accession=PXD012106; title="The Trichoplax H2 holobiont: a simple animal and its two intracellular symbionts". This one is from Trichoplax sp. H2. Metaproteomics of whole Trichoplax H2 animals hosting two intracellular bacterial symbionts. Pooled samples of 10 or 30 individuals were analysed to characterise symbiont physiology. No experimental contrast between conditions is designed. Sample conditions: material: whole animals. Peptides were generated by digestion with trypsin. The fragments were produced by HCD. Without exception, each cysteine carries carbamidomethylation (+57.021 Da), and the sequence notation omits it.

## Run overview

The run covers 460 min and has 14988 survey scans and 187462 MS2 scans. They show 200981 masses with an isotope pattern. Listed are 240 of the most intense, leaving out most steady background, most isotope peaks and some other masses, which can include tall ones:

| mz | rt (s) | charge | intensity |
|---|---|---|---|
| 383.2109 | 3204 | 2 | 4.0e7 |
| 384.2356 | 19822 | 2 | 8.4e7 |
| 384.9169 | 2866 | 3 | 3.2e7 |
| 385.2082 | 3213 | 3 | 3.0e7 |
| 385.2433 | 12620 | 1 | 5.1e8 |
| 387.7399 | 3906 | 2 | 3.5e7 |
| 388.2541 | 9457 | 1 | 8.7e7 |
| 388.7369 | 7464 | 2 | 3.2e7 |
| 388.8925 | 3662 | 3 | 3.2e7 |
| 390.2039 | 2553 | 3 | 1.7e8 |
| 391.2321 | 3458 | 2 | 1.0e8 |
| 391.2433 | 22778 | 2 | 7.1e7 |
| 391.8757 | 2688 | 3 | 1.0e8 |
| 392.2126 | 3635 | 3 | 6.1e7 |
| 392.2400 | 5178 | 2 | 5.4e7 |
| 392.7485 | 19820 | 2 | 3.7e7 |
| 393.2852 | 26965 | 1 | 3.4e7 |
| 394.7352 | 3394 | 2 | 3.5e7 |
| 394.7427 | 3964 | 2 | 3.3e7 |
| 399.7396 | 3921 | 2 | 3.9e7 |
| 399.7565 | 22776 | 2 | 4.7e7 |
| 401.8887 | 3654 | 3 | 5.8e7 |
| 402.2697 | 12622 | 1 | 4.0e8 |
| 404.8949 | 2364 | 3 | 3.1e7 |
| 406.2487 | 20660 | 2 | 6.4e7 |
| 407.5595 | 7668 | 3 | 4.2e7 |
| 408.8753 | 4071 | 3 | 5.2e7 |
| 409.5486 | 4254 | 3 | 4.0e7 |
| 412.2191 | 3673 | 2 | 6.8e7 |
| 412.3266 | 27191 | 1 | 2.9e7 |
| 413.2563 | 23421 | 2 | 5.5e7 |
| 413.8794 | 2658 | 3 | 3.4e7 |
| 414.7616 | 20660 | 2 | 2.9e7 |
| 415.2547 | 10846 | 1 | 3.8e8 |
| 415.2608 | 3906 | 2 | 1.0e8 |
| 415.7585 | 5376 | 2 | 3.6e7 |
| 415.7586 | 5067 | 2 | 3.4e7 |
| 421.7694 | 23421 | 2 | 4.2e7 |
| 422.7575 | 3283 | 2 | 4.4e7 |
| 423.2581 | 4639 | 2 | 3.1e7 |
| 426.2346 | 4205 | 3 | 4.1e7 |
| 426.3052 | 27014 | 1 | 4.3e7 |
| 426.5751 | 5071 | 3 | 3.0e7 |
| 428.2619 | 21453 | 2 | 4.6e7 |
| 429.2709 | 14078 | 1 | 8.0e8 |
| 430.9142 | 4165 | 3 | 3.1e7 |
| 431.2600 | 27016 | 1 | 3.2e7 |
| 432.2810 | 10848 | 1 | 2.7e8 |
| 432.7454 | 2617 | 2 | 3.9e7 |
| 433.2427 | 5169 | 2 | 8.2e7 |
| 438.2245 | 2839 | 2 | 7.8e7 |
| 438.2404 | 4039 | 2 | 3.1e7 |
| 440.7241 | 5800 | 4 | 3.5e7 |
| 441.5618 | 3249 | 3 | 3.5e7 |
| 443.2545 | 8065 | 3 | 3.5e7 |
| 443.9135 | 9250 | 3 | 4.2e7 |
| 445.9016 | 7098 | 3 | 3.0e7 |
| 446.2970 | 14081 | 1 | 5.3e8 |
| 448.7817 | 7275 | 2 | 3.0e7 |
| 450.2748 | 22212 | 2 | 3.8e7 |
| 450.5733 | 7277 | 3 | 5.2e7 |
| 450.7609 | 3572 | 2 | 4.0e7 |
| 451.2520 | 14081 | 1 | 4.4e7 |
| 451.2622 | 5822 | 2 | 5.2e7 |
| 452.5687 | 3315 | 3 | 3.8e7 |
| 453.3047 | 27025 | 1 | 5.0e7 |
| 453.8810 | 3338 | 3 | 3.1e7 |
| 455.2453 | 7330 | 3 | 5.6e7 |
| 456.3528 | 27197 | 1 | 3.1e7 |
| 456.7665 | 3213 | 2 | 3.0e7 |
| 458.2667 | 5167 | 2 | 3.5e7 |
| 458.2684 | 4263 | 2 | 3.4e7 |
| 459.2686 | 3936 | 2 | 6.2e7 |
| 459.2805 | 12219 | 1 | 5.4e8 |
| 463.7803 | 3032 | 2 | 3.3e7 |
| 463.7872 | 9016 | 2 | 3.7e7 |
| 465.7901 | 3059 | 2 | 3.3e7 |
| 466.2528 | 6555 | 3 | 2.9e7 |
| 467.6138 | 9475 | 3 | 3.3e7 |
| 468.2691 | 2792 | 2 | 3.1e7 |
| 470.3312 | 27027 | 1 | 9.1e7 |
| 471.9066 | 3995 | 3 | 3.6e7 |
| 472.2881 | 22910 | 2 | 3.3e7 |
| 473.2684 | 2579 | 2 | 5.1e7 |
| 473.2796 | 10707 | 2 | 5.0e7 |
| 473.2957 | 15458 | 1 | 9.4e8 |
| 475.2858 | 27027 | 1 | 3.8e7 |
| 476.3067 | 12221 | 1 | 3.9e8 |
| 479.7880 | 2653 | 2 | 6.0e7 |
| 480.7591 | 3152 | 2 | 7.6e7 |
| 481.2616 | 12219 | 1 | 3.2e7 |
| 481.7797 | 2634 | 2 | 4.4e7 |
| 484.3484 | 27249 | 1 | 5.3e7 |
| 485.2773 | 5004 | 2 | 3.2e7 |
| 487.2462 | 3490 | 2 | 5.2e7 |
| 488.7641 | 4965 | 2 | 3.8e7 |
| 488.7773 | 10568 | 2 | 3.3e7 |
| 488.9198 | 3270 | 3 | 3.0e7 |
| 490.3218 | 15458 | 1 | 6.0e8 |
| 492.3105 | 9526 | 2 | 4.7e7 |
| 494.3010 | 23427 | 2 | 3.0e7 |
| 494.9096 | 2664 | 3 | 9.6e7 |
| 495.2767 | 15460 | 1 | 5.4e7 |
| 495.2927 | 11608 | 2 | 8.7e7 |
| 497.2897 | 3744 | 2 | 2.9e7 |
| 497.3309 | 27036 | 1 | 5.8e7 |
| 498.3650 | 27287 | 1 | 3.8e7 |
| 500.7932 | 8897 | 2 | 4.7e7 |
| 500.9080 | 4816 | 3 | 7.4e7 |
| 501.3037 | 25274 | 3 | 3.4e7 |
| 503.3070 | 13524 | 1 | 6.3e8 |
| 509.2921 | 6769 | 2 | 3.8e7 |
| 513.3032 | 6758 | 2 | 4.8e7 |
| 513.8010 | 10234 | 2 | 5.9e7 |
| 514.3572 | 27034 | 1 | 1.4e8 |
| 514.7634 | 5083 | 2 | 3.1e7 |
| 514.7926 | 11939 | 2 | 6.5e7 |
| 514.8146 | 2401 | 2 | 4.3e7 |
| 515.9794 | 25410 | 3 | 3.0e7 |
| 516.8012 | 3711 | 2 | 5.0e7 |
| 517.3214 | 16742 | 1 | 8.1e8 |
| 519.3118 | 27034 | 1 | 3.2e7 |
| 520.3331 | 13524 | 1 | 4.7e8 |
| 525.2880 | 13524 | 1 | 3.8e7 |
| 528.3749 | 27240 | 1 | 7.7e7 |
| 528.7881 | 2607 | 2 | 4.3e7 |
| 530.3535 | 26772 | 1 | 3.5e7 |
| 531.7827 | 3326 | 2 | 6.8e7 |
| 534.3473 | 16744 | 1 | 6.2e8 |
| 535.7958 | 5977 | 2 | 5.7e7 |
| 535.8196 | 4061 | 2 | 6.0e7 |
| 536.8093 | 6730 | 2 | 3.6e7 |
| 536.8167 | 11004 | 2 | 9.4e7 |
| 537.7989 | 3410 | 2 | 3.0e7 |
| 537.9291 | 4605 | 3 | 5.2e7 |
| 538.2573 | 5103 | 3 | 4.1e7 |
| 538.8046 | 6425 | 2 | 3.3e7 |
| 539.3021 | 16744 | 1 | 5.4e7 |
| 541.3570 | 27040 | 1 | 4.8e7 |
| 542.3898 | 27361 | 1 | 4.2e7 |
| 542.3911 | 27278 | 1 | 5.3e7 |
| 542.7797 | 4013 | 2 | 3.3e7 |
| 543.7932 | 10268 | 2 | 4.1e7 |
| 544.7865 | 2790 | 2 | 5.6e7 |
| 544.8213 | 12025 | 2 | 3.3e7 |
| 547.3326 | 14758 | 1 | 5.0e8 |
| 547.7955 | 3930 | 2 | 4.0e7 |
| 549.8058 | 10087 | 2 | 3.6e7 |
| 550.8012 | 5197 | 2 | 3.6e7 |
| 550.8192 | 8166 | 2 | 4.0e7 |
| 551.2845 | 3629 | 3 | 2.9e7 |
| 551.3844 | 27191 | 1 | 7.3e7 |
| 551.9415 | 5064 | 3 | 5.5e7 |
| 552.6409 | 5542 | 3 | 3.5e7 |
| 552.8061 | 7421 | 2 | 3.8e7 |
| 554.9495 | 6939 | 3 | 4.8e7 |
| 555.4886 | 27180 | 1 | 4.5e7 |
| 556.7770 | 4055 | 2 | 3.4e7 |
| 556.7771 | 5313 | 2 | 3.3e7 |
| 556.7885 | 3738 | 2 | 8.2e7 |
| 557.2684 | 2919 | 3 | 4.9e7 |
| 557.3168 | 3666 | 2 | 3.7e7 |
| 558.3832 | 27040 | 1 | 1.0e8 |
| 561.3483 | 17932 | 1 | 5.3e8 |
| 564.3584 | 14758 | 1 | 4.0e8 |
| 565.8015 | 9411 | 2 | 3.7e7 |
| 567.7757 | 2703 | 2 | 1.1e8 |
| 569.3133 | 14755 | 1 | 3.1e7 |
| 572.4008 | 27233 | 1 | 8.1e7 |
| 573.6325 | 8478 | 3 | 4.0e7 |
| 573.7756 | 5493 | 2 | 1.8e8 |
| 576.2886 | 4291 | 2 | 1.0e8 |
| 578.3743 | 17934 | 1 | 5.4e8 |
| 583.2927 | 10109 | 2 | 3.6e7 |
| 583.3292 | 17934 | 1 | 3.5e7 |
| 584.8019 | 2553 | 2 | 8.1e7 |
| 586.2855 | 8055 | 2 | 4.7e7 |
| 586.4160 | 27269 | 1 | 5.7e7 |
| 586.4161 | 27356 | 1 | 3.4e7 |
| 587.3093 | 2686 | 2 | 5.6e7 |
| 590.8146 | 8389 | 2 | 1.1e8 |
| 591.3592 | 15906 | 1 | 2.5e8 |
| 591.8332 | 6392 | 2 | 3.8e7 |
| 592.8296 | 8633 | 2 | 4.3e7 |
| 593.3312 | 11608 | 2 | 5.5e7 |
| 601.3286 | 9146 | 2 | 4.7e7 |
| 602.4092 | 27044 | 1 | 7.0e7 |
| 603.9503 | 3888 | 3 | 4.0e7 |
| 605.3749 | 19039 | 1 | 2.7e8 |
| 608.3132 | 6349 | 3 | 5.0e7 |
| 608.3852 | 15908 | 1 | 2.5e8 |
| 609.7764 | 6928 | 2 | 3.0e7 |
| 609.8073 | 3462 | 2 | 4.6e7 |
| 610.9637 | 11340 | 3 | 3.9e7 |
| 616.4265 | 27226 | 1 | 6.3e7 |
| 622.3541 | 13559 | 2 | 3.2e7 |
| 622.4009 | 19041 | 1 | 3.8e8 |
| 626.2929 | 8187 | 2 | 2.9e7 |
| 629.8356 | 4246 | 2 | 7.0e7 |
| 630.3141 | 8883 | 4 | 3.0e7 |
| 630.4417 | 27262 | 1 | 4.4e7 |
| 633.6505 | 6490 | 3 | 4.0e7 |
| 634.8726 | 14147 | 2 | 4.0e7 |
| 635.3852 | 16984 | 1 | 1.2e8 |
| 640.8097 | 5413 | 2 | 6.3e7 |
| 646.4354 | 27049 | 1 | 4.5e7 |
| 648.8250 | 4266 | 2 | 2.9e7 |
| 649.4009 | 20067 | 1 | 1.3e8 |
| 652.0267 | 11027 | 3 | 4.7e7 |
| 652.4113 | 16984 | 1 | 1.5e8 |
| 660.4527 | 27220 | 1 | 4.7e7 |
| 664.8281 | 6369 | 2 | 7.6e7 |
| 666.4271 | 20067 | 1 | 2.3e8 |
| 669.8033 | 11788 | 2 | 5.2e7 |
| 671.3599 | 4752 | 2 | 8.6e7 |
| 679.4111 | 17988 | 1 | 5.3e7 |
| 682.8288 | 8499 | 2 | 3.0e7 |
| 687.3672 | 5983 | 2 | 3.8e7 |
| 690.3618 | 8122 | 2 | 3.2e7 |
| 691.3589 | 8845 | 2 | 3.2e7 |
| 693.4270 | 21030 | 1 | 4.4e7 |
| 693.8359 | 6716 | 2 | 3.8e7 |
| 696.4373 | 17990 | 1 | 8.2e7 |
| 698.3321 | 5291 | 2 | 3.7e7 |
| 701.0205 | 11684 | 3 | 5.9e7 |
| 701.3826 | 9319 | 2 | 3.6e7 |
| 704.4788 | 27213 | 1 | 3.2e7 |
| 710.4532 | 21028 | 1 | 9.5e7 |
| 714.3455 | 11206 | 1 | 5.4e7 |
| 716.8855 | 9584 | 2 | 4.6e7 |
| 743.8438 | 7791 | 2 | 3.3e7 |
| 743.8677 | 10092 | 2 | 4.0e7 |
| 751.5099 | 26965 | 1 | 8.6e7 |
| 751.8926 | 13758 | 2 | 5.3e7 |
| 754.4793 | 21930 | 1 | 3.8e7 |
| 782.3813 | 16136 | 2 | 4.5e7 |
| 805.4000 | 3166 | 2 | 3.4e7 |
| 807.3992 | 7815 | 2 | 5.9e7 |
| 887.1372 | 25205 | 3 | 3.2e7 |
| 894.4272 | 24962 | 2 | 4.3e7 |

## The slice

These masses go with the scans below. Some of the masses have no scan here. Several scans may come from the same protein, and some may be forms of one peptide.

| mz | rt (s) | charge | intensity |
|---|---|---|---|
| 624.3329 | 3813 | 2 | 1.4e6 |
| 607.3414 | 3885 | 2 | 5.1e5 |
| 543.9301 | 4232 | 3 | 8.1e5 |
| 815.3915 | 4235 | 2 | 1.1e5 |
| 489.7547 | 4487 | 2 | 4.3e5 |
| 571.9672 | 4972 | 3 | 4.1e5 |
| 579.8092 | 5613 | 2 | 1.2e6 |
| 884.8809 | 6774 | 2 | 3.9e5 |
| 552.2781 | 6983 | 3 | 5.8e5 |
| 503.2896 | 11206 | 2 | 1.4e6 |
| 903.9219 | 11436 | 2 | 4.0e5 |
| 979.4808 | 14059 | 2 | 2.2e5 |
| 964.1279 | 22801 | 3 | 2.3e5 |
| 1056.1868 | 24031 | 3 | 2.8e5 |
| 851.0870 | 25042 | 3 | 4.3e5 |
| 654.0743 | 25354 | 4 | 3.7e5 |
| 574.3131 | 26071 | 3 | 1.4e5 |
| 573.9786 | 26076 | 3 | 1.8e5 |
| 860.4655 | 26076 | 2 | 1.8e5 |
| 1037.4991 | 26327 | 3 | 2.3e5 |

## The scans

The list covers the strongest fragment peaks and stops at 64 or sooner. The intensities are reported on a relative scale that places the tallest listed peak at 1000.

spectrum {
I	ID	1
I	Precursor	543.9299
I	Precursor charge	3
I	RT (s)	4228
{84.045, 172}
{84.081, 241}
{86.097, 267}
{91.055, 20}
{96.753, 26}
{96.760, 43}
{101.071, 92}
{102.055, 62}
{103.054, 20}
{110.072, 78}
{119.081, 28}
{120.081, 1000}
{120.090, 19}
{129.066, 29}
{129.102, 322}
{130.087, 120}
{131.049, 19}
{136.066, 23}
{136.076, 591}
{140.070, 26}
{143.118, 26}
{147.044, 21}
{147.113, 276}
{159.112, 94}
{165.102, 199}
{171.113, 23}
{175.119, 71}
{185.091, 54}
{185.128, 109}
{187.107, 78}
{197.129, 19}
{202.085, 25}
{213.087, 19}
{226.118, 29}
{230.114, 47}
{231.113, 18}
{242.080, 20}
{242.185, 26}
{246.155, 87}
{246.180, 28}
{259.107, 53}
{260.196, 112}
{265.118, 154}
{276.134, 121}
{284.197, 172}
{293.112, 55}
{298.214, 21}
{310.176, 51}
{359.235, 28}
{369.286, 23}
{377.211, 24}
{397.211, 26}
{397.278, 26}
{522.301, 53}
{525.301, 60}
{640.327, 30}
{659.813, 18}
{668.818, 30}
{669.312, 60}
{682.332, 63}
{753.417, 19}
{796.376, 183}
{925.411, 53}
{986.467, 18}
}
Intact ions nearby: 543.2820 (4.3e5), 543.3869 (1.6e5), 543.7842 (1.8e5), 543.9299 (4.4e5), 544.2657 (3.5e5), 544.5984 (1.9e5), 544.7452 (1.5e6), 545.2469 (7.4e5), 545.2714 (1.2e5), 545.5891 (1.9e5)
Leading candidate: FQQTQDELDKSYK
Posterior probability: 99%
Marked peaks:
m/z 84.045: imm(E-H2O)
m/z 84.081: imm(K-NH3)
m/z 86.097: imm(L/I)
m/z 101.071: imm(Q)
m/z 102.055: imm(E)
m/z 120.081: imm(F)
m/z 129.102: y(1)-H2O
m/z 130.087: y(1)-NH3
m/z 136.076: imm(Y)
m/z 147.113: y(1)
m/z 230.114: QT internal
m/z 259.107: b(2)-NH3
m/z 276.134: b(2)
m/z 310.176: y(2)
m/z 377.211: y(6) 2+
m/z 397.211: y(3)
m/z 525.301: y(4)
m/z 640.327: y(5)
m/z 668.818: y(11)-H2O 2+
m/z 669.312: y(11)-NH3 2+
m/z 753.417: y(6)

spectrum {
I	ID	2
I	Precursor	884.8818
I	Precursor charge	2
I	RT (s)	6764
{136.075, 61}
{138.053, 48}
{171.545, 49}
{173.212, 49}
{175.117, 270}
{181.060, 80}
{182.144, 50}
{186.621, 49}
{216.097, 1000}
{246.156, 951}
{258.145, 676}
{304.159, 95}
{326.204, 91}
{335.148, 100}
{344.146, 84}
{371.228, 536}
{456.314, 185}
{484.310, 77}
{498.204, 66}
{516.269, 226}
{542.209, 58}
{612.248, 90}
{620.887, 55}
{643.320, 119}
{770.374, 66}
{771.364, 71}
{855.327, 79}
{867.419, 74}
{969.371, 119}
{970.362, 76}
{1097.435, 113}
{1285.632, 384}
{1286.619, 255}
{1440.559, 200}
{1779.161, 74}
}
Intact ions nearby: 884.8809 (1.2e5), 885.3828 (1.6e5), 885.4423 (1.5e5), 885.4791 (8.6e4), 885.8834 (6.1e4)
Leading candidate: SQIDDLQNNENYCR
Posterior probability: 99%
Marked peaks:
m/z 136.075: imm(Y)
m/z 175.117: y(1)
m/z 216.097: b(2)
m/z 335.148: y(2)
m/z 498.204: y(3)
m/z 542.209: b(5)-NH3
m/z 612.248: y(4)
m/z 855.327: y(6)
m/z 969.371: y(7)
m/z 1097.435: y(8)
m/z 1440.559: y(11)

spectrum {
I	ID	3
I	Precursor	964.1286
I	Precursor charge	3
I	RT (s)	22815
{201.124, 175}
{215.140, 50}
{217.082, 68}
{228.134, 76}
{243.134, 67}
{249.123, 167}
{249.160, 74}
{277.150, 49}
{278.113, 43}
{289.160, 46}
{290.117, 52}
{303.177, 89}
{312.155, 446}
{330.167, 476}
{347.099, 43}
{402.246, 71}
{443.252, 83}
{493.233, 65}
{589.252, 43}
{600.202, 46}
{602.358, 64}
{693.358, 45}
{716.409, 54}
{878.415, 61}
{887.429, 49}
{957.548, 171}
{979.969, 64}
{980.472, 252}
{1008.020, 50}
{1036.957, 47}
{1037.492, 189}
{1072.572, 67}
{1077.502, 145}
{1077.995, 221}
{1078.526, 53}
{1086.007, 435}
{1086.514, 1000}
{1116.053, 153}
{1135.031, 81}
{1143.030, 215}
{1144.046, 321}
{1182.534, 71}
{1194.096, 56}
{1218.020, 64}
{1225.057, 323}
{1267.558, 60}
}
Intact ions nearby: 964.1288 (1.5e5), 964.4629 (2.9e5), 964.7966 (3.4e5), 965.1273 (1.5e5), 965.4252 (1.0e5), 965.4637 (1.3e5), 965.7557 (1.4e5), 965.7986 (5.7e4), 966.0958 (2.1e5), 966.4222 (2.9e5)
Leading candidate: LSELYNPDGEDDNEVKDQINSLINR
Posterior probability: 99%
Marked peaks:
m/z 201.124: b(2)
m/z 215.140: EL-CO internal
m/z 217.082: SE internal
m/z 228.134: IN internal
m/z 243.134: EL internal
m/z 278.113: YN internal
m/z 289.160: y(2)
m/z 312.155: b(3)-H2O
m/z 330.167: b(3)
m/z 402.246: y(3)
m/z 443.252: b(4)
m/z 493.233: SELY internal
m/z 602.358: y(5)
m/z 716.409: y(6)
m/z 878.415: y(15)-NH3 2+
m/z 957.548: y(8)
m/z 979.969: y(17) 2+
m/z 1037.492: y(18) 2+
m/z 1072.572: y(9)
m/z 1077.502: y(19)-NH3 2+
m/z 1077.995: y(19)-NH3 2+ M+1
m/z 1086.007: y(19) 2+
m/z 1086.514: y(19) 2+ M+1
m/z 1143.030: y(20) 2+

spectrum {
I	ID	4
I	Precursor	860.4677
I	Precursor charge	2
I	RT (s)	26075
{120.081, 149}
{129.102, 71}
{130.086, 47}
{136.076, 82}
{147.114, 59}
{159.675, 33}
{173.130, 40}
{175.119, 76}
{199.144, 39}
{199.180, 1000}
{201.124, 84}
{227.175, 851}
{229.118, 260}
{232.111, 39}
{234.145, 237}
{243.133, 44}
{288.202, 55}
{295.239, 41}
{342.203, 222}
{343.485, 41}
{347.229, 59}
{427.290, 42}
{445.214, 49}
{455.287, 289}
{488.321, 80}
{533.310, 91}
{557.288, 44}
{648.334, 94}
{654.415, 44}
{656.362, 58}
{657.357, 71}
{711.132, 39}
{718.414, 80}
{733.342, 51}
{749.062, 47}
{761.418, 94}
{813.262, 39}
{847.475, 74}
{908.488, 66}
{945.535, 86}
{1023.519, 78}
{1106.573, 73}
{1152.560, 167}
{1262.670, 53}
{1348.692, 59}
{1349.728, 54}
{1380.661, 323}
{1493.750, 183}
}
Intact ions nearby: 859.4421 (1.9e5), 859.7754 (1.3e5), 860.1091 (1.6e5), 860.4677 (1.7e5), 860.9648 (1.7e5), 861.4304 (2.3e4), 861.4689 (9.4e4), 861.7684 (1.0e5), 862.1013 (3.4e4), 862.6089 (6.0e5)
Leading candidate: LLIDIEDFLDWISK
Posterior probability: 99%
Marked peaks:
m/z 120.081: imm(F)
m/z 129.102: y(1)-H2O
m/z 130.086: y(1)-NH3
m/z 147.114: y(1)
m/z 173.130: IS-CO internal
m/z 199.180: a(2)
m/z 201.124: IS internal
m/z 227.175: b(2)
m/z 229.118: ID internal
m/z 234.145: y(2)
m/z 243.133: IE internal
m/z 342.203: LID internal
m/z 347.229: y(3)
m/z 427.290: a(4)
m/z 455.287: b(4)
m/z 533.310: y(4)
m/z 648.334: y(5)
m/z 761.418: y(6)
m/z 908.488: y(7)
m/z 1023.519: y(8)
m/z 1152.560: y(9)
m/z 1380.661: y(11)
m/z 1493.750: y(12)

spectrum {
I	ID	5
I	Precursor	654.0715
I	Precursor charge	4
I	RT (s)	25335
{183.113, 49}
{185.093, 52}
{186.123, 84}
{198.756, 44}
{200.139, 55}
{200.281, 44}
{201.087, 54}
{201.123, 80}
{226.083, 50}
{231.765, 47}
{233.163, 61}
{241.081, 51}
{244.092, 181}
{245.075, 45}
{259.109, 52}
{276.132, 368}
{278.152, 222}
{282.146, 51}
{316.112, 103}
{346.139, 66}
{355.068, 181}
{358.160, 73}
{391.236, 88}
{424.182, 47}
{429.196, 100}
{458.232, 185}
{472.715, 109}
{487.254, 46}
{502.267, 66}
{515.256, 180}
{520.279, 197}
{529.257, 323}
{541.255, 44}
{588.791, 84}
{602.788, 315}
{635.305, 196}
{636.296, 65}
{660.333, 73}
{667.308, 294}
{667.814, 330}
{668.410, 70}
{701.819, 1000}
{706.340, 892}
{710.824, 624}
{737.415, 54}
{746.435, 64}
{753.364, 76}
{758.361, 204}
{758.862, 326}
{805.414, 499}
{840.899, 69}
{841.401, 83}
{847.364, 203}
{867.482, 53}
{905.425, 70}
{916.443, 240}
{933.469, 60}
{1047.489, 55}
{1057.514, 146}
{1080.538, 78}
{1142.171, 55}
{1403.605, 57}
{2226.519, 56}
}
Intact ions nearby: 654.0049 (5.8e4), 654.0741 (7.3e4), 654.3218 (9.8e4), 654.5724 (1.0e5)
Leading candidate: NEISHHEPLFESIFQVADELMK
Posterior probability: 99%
Marked peaks:
m/z 183.113: IS-H2O internal
m/z 201.123: IS internal
m/z 226.083: b(2)-H2O
m/z 244.092: b(2)
m/z 245.075: DE internal
m/z 276.132: FQ internal
m/z 278.152: y(2)
m/z 316.112: ADE internal
m/z 358.160: DEL internal
m/z 391.236: y(3)
m/z 424.182: b(7) 2+
m/z 429.196: ADEL internal
m/z 458.232: y(8)-H2O 2+
m/z 472.715: b(8) 2+
m/z 487.254: EPLF internal
m/z 502.267: y(4)-H2O
m/z 520.279: y(4)
m/z 529.257: b(9) 2+
m/z 588.791: y(10)-NH3 2+
m/z 602.788: b(10) 2+
m/z 635.305: y(5)
m/z 660.333: b(17) 3+
m/z 667.308: b(11) 2+
m/z 667.814: b(11) 2+ M+1
m/z 701.819: b(12)-H2O 2+
m/z 706.340: y(6)
m/z 710.824: b(12) 2+
m/z 758.361: b(13)-H2O 2+
m/z 758.862: b(13)-NH3 2+
m/z 805.414: y(7)
m/z 840.899: b(14) 2+
m/z 841.401: b(14) 2+ M+1
m/z 847.364: b(7)
m/z 916.443: y(8)-NH3
m/z 933.469: y(8)
m/z 1047.489: b(18) 2+
m/z 1057.514: b(9)
m/z 1080.538: y(9)
m/z 1403.605: b(12)-NH3

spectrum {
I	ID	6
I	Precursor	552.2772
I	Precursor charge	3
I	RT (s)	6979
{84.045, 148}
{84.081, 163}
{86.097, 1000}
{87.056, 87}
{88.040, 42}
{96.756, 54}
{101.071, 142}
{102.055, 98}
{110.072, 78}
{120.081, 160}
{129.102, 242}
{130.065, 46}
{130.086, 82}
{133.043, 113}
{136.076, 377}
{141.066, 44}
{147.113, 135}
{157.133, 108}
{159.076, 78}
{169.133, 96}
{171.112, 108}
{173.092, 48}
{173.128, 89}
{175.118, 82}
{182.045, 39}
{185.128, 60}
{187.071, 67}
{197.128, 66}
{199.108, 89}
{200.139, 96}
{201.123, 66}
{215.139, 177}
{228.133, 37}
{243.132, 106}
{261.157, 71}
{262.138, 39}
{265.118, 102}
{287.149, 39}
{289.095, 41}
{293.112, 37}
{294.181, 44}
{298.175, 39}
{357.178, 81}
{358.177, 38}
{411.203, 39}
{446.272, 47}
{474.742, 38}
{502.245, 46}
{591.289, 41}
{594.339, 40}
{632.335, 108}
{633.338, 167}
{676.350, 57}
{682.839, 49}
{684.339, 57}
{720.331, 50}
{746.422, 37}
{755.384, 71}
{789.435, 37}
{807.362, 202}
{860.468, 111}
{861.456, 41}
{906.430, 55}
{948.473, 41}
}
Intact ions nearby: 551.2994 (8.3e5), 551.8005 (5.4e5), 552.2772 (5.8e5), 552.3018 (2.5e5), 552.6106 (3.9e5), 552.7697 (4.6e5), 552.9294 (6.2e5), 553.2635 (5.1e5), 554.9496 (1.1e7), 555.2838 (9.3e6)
Leading candidate: QWLALCQASAHQGGK
Posterior probability: 90%
Marked peaks:
m/z 84.045: imm(Q-NH3)
m/z 84.081: imm(K-NH3)
m/z 86.097: imm(L/I)
m/z 101.071: a(1)
m/z 110.072: imm(H)
m/z 129.102: y(1)-H2O
m/z 130.086: y(1)-NH3
m/z 133.043: imm(C(cam))
m/z 147.113: y(1)
m/z 261.157: y(3)
m/z 287.149: a(2)
m/z 411.203: b(3)-NH3
m/z 594.339: b(5)-H2O
m/z 684.339: y(7)
m/z 755.384: y(8)
Further peaks fit a co-eluting peptide: TPVSEDMLGR [z=2] - y(1) 175.118, b(2) 199.108, b(3) 298.175, y(5) 591.289, y(6) 720.331, y(7) 807.362, y(8) 906.430

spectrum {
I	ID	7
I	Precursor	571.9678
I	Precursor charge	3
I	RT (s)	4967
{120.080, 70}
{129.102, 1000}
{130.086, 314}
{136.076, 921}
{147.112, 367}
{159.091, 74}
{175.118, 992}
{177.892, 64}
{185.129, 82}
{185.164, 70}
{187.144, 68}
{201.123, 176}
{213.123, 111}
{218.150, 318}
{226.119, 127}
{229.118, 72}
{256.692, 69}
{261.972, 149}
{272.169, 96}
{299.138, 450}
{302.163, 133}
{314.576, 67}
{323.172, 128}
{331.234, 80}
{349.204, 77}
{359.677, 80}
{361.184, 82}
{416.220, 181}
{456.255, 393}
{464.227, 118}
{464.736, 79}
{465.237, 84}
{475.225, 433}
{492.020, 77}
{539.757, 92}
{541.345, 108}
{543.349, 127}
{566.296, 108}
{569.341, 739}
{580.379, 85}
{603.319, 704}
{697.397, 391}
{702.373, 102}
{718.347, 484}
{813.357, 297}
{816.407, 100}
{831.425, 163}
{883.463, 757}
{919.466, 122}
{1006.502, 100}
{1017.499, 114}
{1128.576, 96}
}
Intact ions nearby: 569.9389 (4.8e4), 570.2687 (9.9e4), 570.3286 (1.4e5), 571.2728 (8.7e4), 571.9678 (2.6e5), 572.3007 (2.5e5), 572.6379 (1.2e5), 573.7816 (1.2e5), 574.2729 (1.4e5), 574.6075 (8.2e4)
Leading candidate: RLEGIQADLDKNADR
Posterior probability: 99%
Marked peaks:
m/z 175.118: y(1)
m/z 201.123: DL-CO internal
m/z 229.118: DL internal
m/z 302.163: y(5) 2+
m/z 349.204: b(6) 2+
m/z 359.677: y(6) 2+
m/z 361.184: y(3)
m/z 416.220: y(7) 2+
m/z 456.255: b(4)
m/z 475.225: y(4)
m/z 541.345: a(5)
m/z 566.296: p-NH3 3+
m/z 569.341: b(5)
m/z 603.319: y(5)
m/z 697.397: b(6)
m/z 718.347: y(6)
m/z 831.425: y(7)
m/z 883.463: b(8)
m/z 1017.499: y(9)

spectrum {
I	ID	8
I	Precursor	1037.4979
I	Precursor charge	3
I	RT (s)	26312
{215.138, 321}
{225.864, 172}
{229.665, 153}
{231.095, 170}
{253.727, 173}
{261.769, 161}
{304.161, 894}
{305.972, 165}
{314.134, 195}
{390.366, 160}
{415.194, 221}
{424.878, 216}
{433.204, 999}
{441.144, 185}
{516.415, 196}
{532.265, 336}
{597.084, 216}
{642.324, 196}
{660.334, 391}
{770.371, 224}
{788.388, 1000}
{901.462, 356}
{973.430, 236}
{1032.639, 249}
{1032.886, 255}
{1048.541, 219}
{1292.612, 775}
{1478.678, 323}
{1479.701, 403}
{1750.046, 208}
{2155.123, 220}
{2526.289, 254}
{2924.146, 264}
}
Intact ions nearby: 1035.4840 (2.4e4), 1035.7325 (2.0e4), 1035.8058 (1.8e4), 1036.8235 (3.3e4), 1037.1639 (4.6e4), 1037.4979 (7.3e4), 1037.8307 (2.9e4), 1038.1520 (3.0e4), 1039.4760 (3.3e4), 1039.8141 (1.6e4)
Leading candidate: TETLQEWINSVDITWDEFLQQVEER selected as M+2
Posterior probability: 80%
Next best: TETLQEWIN(+0.98)SVDITWDEFLQQVEER selected as M+1, 10%
A deamidated peptide is hard to tell from a heavier isotope of the unmodified one.
Marked peaks (best match):
m/z 215.138: TL internal
m/z 231.095: b(2)
m/z 304.161: y(2)
m/z 314.134: b(3)-H2O
m/z 415.194: y(3)-H2O
m/z 433.204: y(3)
m/z 532.265: y(4)
m/z 642.324: y(5)-H2O
m/z 660.334: y(5)
m/z 770.371: y(6)-H2O
m/z 788.388: y(6)
m/z 901.462: y(7)
m/z 1048.541: y(8)
m/z 1292.612: y(10)
m/z 1478.678: y(11)

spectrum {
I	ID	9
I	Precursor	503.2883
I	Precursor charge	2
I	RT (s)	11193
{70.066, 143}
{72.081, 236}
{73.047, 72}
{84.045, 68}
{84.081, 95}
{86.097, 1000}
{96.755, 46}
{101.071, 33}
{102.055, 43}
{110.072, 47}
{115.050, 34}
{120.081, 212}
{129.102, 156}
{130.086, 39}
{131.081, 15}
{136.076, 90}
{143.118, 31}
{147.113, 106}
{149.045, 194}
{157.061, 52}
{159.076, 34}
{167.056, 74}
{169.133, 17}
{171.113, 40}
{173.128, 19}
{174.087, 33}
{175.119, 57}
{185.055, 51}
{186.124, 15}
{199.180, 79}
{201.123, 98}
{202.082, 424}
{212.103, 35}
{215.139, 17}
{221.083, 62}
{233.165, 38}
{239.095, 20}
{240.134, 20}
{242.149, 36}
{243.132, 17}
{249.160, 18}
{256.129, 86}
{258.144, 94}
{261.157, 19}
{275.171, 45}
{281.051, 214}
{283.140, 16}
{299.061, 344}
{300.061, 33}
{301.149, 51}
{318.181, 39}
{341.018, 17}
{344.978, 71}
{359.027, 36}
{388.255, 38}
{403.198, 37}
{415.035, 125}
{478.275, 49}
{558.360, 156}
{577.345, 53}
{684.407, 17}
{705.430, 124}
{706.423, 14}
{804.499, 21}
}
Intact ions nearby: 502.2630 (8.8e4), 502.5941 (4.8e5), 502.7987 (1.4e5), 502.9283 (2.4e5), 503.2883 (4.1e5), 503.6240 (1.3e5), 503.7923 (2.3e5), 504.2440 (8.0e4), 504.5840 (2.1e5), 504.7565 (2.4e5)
Leading candidate: SNVFGLLQK
Posterior probability: 99%
Marked peaks:
m/z 72.081: imm(V)
m/z 84.045: imm(Q-NH3)
m/z 84.081: imm(K-NH3)
m/z 86.097: imm(L/I)
m/z 101.071: imm(Q)
m/z 120.081: imm(F)
m/z 129.102: y(1)-H2O
m/z 130.086: y(1)-NH3
m/z 143.118: GL-CO internal
m/z 147.113: y(1)
m/z 171.113: GL internal
m/z 174.087: a(2)
m/z 185.055: b(2)-NH3
m/z 202.082: b(2)
m/z 242.149: LQ internal
m/z 258.144: y(2)-NH3
m/z 275.171: y(2)
m/z 283.140: b(3)-H2O
m/z 301.149: b(3)
m/z 318.181: FGL internal
m/z 388.255: y(3)
m/z 558.360: y(5)
m/z 705.430: y(6)
m/z 804.499: y(7)

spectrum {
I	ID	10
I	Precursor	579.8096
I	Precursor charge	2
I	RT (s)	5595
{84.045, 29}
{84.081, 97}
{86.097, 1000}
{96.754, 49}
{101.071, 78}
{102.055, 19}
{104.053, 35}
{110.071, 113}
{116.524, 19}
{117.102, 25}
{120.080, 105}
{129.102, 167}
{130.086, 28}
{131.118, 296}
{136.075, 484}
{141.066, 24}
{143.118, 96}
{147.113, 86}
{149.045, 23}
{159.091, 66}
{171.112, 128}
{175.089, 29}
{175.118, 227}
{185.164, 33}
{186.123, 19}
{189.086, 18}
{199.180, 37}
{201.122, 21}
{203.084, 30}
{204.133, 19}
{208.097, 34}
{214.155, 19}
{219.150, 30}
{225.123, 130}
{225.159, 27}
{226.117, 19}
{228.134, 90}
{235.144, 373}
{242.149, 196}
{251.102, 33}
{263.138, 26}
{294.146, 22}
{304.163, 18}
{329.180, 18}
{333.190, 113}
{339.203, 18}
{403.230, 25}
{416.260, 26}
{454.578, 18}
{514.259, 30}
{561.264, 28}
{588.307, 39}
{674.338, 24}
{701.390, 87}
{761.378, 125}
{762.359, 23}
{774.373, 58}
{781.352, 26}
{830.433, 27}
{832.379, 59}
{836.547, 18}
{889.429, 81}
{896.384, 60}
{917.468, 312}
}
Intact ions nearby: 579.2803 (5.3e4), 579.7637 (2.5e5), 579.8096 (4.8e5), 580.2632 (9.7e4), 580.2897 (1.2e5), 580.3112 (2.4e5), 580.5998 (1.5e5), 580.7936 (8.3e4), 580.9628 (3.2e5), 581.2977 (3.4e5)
Leading candidate: LQSELNAVER
Posterior probability: 99%
Marked peaks:
m/z 84.045: imm(E-H2O)
m/z 86.097: imm(L/I)
m/z 101.071: imm(Q)
m/z 102.055: imm(E)
m/z 175.118: y(1)
m/z 214.155: a(2)
m/z 225.123: b(2)-NH3
m/z 242.149: b(2)
m/z 304.163: y(2)
m/z 329.180: b(3)
m/z 403.230: y(3)
m/z 514.259: y(9)-H2O 2+
m/z 588.307: y(5)
m/z 701.390: y(6)
m/z 830.433: y(7)
m/z 917.468: y(8)

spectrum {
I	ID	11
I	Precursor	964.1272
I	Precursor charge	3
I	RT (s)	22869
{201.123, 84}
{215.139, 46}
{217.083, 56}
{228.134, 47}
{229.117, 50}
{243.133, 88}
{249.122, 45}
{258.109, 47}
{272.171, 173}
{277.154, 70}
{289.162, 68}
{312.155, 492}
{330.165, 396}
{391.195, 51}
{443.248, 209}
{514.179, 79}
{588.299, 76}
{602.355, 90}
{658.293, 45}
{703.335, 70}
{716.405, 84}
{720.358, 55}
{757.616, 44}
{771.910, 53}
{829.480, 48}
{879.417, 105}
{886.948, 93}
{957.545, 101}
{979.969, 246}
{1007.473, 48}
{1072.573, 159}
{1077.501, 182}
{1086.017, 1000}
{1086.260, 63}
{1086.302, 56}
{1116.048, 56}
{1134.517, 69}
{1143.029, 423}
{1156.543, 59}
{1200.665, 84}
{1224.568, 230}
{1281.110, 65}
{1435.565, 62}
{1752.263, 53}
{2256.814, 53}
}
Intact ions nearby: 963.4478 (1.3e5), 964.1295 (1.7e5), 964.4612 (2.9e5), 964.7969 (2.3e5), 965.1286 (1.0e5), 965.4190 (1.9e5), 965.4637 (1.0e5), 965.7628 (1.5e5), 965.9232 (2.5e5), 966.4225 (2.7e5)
Same precursor as scan 3. Shared peaks include that scan's y(2), y(5), y(6), y(8), y(9), y(17) 2+, y(19) 2+ and y(20) 2+.
Leading candidate: LSELYNPDGEDDNEVKDQINSLINR
Posterior probability: 99%
Marked peaks:
m/z 201.123: b(2)
m/z 215.139: EL-CO internal
m/z 217.083: SE internal
m/z 228.134: IN internal
m/z 229.117: EV internal
m/z 243.133: EL internal
m/z 277.154: LY internal
m/z 289.162: y(2)
m/z 312.155: b(3)-H2O
m/z 330.165: b(3)
m/z 391.195: LYN internal
m/z 443.248: b(4)
m/z 514.179: PDGED internal
m/z 588.299: b(5)-H2O
m/z 602.355: y(5)
m/z 703.335: b(6)-NH3
m/z 716.405: y(6)
m/z 720.358: b(6)
m/z 771.910: y(13) 2+
m/z 829.480: y(7)
m/z 886.948: y(15) 2+
m/z 957.545: y(8)
m/z 979.969: y(17) 2+
m/z 1072.573: y(9)
m/z 1077.501: y(19)-NH3 2+
m/z 1086.017: y(19) 2+
m/z 1134.517: y(20)-NH3 2+
m/z 1143.029: y(20) 2+
m/z 1200.665: y(10)
m/z 1224.568: y(21) 2+
m/z 1281.110: y(22) 2+

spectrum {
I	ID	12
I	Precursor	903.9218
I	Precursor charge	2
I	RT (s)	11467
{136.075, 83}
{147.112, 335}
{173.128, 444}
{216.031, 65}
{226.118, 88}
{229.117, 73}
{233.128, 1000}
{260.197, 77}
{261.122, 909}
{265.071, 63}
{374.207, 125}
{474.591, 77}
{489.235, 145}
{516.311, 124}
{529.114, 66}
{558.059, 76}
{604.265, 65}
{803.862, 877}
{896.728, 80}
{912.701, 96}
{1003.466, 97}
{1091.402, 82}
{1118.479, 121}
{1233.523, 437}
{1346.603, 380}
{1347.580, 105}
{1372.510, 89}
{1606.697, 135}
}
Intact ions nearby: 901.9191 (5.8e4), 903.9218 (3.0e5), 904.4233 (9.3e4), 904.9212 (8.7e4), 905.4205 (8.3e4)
Leading candidate: SLPYLDDENEDQQLK
Posterior probability: 99%
Marked peaks:
m/z 136.075: imm(Y)
m/z 147.112: y(1)
m/z 173.128: a(2)
m/z 229.117: LD internal
m/z 233.128: PY-CO internal
m/z 260.197: y(2)
m/z 261.122: PY internal
m/z 374.207: LPY internal
m/z 489.235: PYLD internal
m/z 516.311: y(4)
m/z 803.862: y(13) 2+
m/z 1003.466: y(8)
m/z 1118.479: y(9)
m/z 1233.523: y(10)
m/z 1346.603: y(11)
m/z 1606.697: y(13)

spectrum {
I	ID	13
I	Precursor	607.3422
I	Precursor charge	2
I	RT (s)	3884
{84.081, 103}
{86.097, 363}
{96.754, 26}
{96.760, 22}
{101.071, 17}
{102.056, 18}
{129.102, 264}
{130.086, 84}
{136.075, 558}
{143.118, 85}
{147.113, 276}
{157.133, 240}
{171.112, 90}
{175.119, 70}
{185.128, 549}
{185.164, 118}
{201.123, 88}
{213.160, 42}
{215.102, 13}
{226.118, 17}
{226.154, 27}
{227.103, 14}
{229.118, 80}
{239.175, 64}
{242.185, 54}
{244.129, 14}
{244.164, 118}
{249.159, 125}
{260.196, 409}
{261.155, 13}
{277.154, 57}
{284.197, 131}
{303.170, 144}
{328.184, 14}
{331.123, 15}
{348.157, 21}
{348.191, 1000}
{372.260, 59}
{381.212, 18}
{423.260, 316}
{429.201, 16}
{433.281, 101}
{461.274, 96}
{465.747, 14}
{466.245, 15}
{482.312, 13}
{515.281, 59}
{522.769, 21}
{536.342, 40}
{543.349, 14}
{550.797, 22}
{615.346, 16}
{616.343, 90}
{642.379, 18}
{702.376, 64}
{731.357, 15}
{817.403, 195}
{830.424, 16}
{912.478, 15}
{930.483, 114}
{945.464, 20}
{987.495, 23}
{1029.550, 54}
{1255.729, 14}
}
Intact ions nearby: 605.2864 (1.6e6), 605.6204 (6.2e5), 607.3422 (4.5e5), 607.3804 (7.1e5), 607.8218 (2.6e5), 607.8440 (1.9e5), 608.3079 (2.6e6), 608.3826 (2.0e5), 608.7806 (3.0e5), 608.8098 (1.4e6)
Leading candidate: LAVIDSQDKPK
Posterior probability: 99%
Marked peaks:
m/z 84.081: imm(K-NH3)
m/z 86.097: imm(L/I)
m/z 101.071: imm(Q)
m/z 129.102: y(1)-H2O
m/z 130.086: y(1)-NH3
m/z 147.113: y(1)
m/z 157.133: a(2)
m/z 185.128: b(2)
m/z 226.154: y(2)-H2O
m/z 244.164: y(2)
m/z 284.197: b(3)
m/z 328.184: VID internal
m/z 331.123: DSQ internal
m/z 372.260: y(3)
m/z 465.747: y(8) 2+
m/z 466.245: y(8) 2+ M+1
m/z 515.281: y(9) 2+
m/z 550.797: y(10) 2+
m/z 615.346: y(5)
m/z 702.376: y(6)
m/z 817.403: y(7)
m/z 912.478: y(8)-H2O
m/z 930.483: y(8)
m/z 1029.550: y(9)

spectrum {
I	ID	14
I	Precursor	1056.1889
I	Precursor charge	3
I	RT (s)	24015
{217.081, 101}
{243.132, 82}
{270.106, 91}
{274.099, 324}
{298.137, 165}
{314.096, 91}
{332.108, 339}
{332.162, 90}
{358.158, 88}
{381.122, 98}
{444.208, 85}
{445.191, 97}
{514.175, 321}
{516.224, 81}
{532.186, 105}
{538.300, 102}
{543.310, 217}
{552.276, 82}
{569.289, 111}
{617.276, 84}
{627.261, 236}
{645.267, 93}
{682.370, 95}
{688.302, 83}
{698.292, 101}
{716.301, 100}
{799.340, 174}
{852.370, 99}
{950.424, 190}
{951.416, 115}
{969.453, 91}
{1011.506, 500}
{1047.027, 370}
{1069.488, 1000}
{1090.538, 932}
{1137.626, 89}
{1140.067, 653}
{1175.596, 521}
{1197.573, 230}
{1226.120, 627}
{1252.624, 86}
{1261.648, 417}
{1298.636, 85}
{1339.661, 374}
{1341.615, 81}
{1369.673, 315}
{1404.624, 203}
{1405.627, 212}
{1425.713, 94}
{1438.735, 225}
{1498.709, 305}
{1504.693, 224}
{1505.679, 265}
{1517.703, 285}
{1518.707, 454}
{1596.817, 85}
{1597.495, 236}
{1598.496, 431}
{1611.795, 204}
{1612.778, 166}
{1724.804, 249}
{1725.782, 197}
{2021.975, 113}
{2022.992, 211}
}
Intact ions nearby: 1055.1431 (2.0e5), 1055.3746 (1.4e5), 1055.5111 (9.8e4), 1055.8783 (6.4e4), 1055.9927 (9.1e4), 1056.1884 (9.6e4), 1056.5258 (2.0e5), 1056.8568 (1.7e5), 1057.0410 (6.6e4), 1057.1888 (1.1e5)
Leading candidate: EASEDLATAVSAPEAIIEATKPQYEEFTR
Posterior probability: 99%
Marked peaks:
m/z 217.081: SE internal
m/z 243.132: IE internal
m/z 270.106: b(3)-H2O
m/z 298.137: APE internal
m/z 314.096: SED-H2O internal
m/z 332.108: SED internal
m/z 332.162: y(5)-H2O 2+
m/z 358.158: EDL internal
m/z 445.191: SEDL internal
m/z 514.175: b(5)-H2O
m/z 532.186: b(5)
m/z 552.276: y(4)
m/z 617.276: a(6)
m/z 627.261: b(6)-H2O
m/z 645.267: b(6)
m/z 698.292: b(7)-H2O
m/z 716.301: b(7)
m/z 799.340: b(8)-H2O
m/z 969.453: b(10)-H2O
m/z 1011.506: y(17) 2+
m/z 1047.027: y(18) 2+
m/z 1069.488: y(8)
m/z 1090.538: y(19) 2+
m/z 1140.067: y(20) 2+
m/z 1175.596: y(21) 2+
m/z 1197.573: y(9)
m/z 1226.120: y(22) 2+
m/z 1252.624: y(23)-H2O 2+
m/z 1261.648: y(23) 2+
m/z 1298.636: y(10)
m/z 1369.673: y(11)
m/z 1498.709: y(12)
m/z 1611.795: y(13)

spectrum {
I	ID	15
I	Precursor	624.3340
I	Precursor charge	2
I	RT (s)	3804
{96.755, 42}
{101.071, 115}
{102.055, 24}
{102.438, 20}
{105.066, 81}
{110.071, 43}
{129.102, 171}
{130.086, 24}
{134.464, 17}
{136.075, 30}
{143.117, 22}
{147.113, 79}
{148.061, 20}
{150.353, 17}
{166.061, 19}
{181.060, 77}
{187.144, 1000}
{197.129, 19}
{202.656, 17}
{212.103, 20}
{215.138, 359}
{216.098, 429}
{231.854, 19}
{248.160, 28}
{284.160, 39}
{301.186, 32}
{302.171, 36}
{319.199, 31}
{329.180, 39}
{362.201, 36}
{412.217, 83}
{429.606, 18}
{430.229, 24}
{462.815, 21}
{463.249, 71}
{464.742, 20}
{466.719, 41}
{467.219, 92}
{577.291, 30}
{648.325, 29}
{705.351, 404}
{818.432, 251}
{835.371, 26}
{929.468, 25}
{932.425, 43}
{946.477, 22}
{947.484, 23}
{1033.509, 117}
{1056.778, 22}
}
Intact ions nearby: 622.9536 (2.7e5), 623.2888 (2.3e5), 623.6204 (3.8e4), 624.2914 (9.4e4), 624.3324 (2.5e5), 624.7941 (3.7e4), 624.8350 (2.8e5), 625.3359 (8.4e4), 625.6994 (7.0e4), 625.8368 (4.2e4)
Leading candidate: TLSQIGANTNTK
Posterior probability: 99%
Marked peaks:
m/z 101.071: imm(Q)
m/z 129.102: y(1)-H2O
m/z 130.086: y(1)-NH3
m/z 147.113: y(1)
m/z 187.144: a(2)
m/z 197.129: b(2)-H2O
m/z 215.138: b(2)
m/z 216.098: SQ internal
m/z 248.160: y(2)
m/z 284.160: b(3)-H2O
m/z 302.171: b(3)
m/z 329.180: LSQ internal
m/z 362.201: y(3)
m/z 412.217: b(4)-H2O
m/z 430.229: b(4)
m/z 463.249: y(4)
m/z 464.742: y(9)-H2O 2+
m/z 577.291: y(5)
m/z 648.325: y(6)
m/z 705.351: y(7)
m/z 818.432: y(8)
m/z 929.468: y(9)-NH3
m/z 946.477: y(9)
m/z 947.484: y(9) M+1
m/z 1033.509: y(10)

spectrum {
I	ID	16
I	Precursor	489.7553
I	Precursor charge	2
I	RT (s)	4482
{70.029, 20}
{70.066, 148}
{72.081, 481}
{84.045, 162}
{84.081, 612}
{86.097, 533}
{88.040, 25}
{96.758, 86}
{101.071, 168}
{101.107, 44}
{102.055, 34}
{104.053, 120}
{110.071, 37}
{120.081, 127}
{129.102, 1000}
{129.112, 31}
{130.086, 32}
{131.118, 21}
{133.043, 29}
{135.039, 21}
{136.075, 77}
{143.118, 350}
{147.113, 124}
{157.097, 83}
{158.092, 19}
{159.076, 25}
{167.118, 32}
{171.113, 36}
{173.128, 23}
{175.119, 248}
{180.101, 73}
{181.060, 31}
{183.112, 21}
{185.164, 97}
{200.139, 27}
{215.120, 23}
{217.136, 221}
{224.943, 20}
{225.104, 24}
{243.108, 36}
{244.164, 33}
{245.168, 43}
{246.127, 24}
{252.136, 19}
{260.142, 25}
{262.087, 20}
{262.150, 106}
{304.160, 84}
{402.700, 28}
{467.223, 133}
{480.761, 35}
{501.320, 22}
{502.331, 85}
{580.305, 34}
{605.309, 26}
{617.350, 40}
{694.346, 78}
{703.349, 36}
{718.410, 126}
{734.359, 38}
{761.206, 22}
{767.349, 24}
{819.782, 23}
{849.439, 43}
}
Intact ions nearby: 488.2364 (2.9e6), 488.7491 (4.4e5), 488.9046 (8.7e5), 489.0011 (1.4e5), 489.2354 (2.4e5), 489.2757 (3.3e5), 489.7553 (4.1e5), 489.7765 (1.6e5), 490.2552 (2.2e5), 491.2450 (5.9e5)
Leading candidate: GVQNLYER
Posterior probability: 80%
Marked peaks:
m/z 72.081: imm(V)
m/z 84.045: imm(E-H2O)
m/z 86.097: imm(L/I)
m/z 101.071: imm(Q)
m/z 102.055: imm(E)
m/z 129.102: a(2)
m/z 129.112: imm(R)
m/z 136.075: imm(Y)
m/z 157.097: b(2)
m/z 158.092: y(1)-NH3
m/z 175.119: y(1)
m/z 243.108: QN internal
m/z 304.160: y(2)
m/z 402.700: y(6)-H2O 2+
m/z 467.223: y(3)
m/z 580.305: y(4)
m/z 694.346: y(5)

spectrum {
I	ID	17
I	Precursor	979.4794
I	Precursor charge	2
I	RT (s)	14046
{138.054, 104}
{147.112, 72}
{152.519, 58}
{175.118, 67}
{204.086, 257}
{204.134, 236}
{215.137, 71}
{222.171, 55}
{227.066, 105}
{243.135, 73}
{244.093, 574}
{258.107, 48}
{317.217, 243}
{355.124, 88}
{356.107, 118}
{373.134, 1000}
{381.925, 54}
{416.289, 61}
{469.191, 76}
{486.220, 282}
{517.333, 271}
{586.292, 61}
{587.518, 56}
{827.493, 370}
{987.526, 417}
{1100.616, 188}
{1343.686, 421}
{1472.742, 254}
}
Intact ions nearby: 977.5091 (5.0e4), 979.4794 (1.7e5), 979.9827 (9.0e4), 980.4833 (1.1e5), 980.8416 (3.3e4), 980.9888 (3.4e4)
Leading candidate: DQEIEGGEICPNVTVLGK
Posterior probability: 99%
Marked peaks:
m/z 147.112: y(1)
m/z 204.134: y(2)
m/z 215.137: EI-CO internal
m/z 227.066: b(2)-NH3
m/z 243.135: EI internal
m/z 244.093: b(2)
m/z 258.107: QE internal
m/z 317.217: y(3)
m/z 355.124: b(3)-H2O
m/z 356.107: b(3)-NH3
m/z 373.134: b(3)
m/z 416.289: y(4)
m/z 469.191: b(4)-NH3
m/z 486.220: b(4)
m/z 517.333: y(5)
m/z 827.493: y(8)
m/z 987.526: y(9)
m/z 1100.616: y(10)
m/z 1343.686: y(13)
m/z 1472.742: y(14)

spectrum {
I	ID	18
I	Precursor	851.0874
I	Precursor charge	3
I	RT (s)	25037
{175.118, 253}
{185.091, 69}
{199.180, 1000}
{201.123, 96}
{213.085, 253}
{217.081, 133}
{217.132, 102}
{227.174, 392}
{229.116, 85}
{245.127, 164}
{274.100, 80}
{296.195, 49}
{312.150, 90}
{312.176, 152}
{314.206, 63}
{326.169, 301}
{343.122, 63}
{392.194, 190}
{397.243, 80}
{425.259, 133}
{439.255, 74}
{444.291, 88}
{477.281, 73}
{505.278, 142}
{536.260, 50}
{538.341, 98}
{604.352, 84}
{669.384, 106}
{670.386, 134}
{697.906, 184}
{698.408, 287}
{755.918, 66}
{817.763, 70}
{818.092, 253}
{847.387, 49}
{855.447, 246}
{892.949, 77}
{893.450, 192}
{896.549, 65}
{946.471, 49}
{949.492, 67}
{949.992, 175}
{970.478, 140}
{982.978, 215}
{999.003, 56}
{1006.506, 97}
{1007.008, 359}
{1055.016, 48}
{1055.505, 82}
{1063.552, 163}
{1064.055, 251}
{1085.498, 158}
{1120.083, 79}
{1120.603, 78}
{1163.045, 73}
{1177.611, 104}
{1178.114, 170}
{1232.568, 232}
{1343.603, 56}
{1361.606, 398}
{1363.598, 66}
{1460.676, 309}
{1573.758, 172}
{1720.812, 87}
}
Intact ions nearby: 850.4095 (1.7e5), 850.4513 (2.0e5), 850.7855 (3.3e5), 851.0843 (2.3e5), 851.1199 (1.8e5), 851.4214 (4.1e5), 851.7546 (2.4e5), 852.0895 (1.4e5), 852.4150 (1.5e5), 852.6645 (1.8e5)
Leading candidate: ILSEGSPFFLVEFDDGEMLLHR
Posterior probability: 99%
Marked peaks:
m/z 175.118: y(1)
m/z 185.091: SP internal
m/z 199.180: a(2)
m/z 201.123: LS internal
m/z 217.081: SE internal
m/z 217.132: PF-CO internal
m/z 227.174: b(2)
m/z 229.116: VE internal
m/z 245.127: PF internal
m/z 274.100: SEG internal
m/z 296.195: b(3)-H2O
m/z 312.176: y(2)
m/z 314.206: b(3)
m/z 392.194: PFF internal
m/z 425.259: y(3)
m/z 505.278: PFFL internal
m/z 538.341: y(4)
m/z 669.384: y(5)
m/z 855.447: y(7)
m/z 970.478: y(8)
m/z 982.978: y(16) 2+
m/z 1085.498: y(9)
m/z 1163.045: y(20) 2+
m/z 1232.568: y(10)
m/z 1343.603: y(11)-H2O
m/z 1361.606: y(11)
m/z 1460.676: y(12)
m/z 1573.758: y(13)
m/z 1720.812: y(14)

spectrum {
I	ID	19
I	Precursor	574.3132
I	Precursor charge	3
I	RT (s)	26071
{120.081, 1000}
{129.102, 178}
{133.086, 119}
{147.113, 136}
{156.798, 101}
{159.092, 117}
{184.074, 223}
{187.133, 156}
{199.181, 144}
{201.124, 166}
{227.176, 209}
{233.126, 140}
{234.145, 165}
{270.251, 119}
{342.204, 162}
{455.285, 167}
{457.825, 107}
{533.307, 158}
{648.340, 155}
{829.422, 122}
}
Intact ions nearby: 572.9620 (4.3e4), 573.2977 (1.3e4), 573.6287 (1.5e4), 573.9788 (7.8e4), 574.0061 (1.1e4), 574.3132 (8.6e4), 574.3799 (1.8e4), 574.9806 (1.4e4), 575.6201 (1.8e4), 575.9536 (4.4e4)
Leading candidate: LLIDIEDFLDWISK selected as M+1
Posterior probability: 90%
Marked peaks:
m/z 120.081: imm(F)
m/z 129.102: y(1)-H2O
m/z 147.113: y(1)
m/z 159.092: imm(W)
m/z 199.181: a(2)
m/z 201.124: IS internal
m/z 227.176: b(2)
m/z 234.145: y(2)
m/z 342.204: LID internal
m/z 455.285: b(4)
m/z 533.307: y(4)
m/z 648.340: y(5)

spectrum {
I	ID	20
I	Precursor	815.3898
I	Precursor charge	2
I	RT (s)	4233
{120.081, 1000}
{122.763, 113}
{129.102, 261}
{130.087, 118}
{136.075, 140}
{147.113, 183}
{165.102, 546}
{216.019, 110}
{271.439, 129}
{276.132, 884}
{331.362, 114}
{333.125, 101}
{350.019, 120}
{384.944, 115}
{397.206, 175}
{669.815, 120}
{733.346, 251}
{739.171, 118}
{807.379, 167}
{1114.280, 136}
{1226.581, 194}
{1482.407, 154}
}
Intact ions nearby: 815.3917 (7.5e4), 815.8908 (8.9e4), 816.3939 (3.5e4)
The same neutral mass as scan 1, at another charge and at about the same time. Shared peaks include that scan's b(2), y(1) and y(3).
Leading candidate: FQQTQDELDKSYK
Posterior probability: 90%
Marked peaks:
m/z 120.081: imm(F)
m/z 129.102: y(1)-H2O
m/z 130.087: y(1)-NH3
m/z 136.075: imm(Y)
m/z 147.113: y(1)
m/z 276.132: b(2)
m/z 397.206: y(3)
m/z 733.346: b(12)-H2O 2+
m/z 1226.581: y(10)

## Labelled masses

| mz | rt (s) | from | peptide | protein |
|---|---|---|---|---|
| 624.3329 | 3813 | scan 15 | TLSQIGANTNTK | Calponin-homology (CH) domain-containing protein (B3SAU1) |
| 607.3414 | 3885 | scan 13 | LAVIDSQDKPK | Calponin-homology (CH) domain-containing protein (B3SAU1) |
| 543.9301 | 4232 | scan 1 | FQQTQDELDKSYK | Calponin-homology (CH) domain-containing protein (B3SAU1) |
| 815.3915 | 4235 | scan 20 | FQQTQDELDKSYK | Calponin-homology (CH) domain-containing protein (B3SAU1) |
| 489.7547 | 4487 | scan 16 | GVQNLYER (uncertain) | Calponin-homology (CH) domain-containing protein (B3SAU1), if the peptide is right |
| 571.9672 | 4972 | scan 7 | RLEGIQADLDKNADR | Calponin-homology (CH) domain-containing protein (B3SAU1) |
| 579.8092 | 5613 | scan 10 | LQSELNAVER | Calponin-homology (CH) domain-containing protein (B3SAU1) |
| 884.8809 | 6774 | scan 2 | SQIDDLQNNENYCR | Calponin-homology (CH) domain-containing protein (B3SAU1) |
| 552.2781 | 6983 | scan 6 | QWLALCQASAHQGGK | Calponin-homology (CH) domain-containing protein (B3SAU1) |
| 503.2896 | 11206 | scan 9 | SNVFGLLQK | Calponin-homology (CH) domain-containing protein (B3SAU1) |
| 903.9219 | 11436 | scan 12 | SLPYLDDENEDQQLK | Calponin-homology (CH) domain-containing protein (B3SAU1) |
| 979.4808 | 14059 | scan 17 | DQEIEGGEICPNVTVLGK | Cwf19-like C-terminal domain-containing protein (B3S5R8) |
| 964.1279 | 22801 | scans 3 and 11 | LSELYNPDGEDDNEVKDQINSLINR | Calponin-homology (CH) domain-containing protein (B3SAU1) |
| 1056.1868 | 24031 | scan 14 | EASEDLATAVSAPEAIIEATKPQYEEFTR | Calponin-homology (CH) domain-containing protein (B3SAU1) |
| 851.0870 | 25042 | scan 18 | ILSEGSPFFLVEFDDGEMLLHR | Cwf19-like C-terminal domain-containing protein (B3S5R8) |
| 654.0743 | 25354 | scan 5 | NEISHHEPLFESIFQVADELMK | Calponin-homology (CH) domain-containing protein (B3SAU1) |
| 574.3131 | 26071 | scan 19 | LLIDIEDFLDWISK selected as M+1 | Calponin-homology (CH) domain-containing protein (B3SAU1) |
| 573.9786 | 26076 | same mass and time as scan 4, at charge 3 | LLIDIEDFLDWISK | Calponin-homology (CH) domain-containing protein (B3SAU1) |
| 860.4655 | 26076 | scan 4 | LLIDIEDFLDWISK | Calponin-homology (CH) domain-containing protein (B3SAU1) |
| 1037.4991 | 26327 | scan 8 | TETLQEWINSVDITWDEFLQQVEER selected as M+2 (uncertain) | Calponin-homology (CH) domain-containing protein (B3SAU1) |

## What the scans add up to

- Scans 1, 2, 3, 4, 5, 6, 7, 8, 9, 10, 11, 12, 13, 14, 15, 19 and 20: 14 peptides of Calponin-homology (CH) domain-containing protein (TRIADDRAFT_61380, B3SAU1, Trichoplax adhaerens). These scans cover residues 866-880, 970-979, 1043-1056, 1103-1117, 1171-1182, 1270-1282, 1313-1321, 1367-1381, 1442-1466, 1532-1553, 1611-1621, 1745-1769, 1945-1958 and 2330-2358 of its 2526 residues. Scan 16 may belong here too.
- Scans 17 and 18: 2 peptides of Cwf19-like C-terminal domain-containing protein (TRIADDRAFT_50726, B3S5R8, Trichoplax adhaerens). These scans cover residues 81-98 and 462-483 of its 540 residues.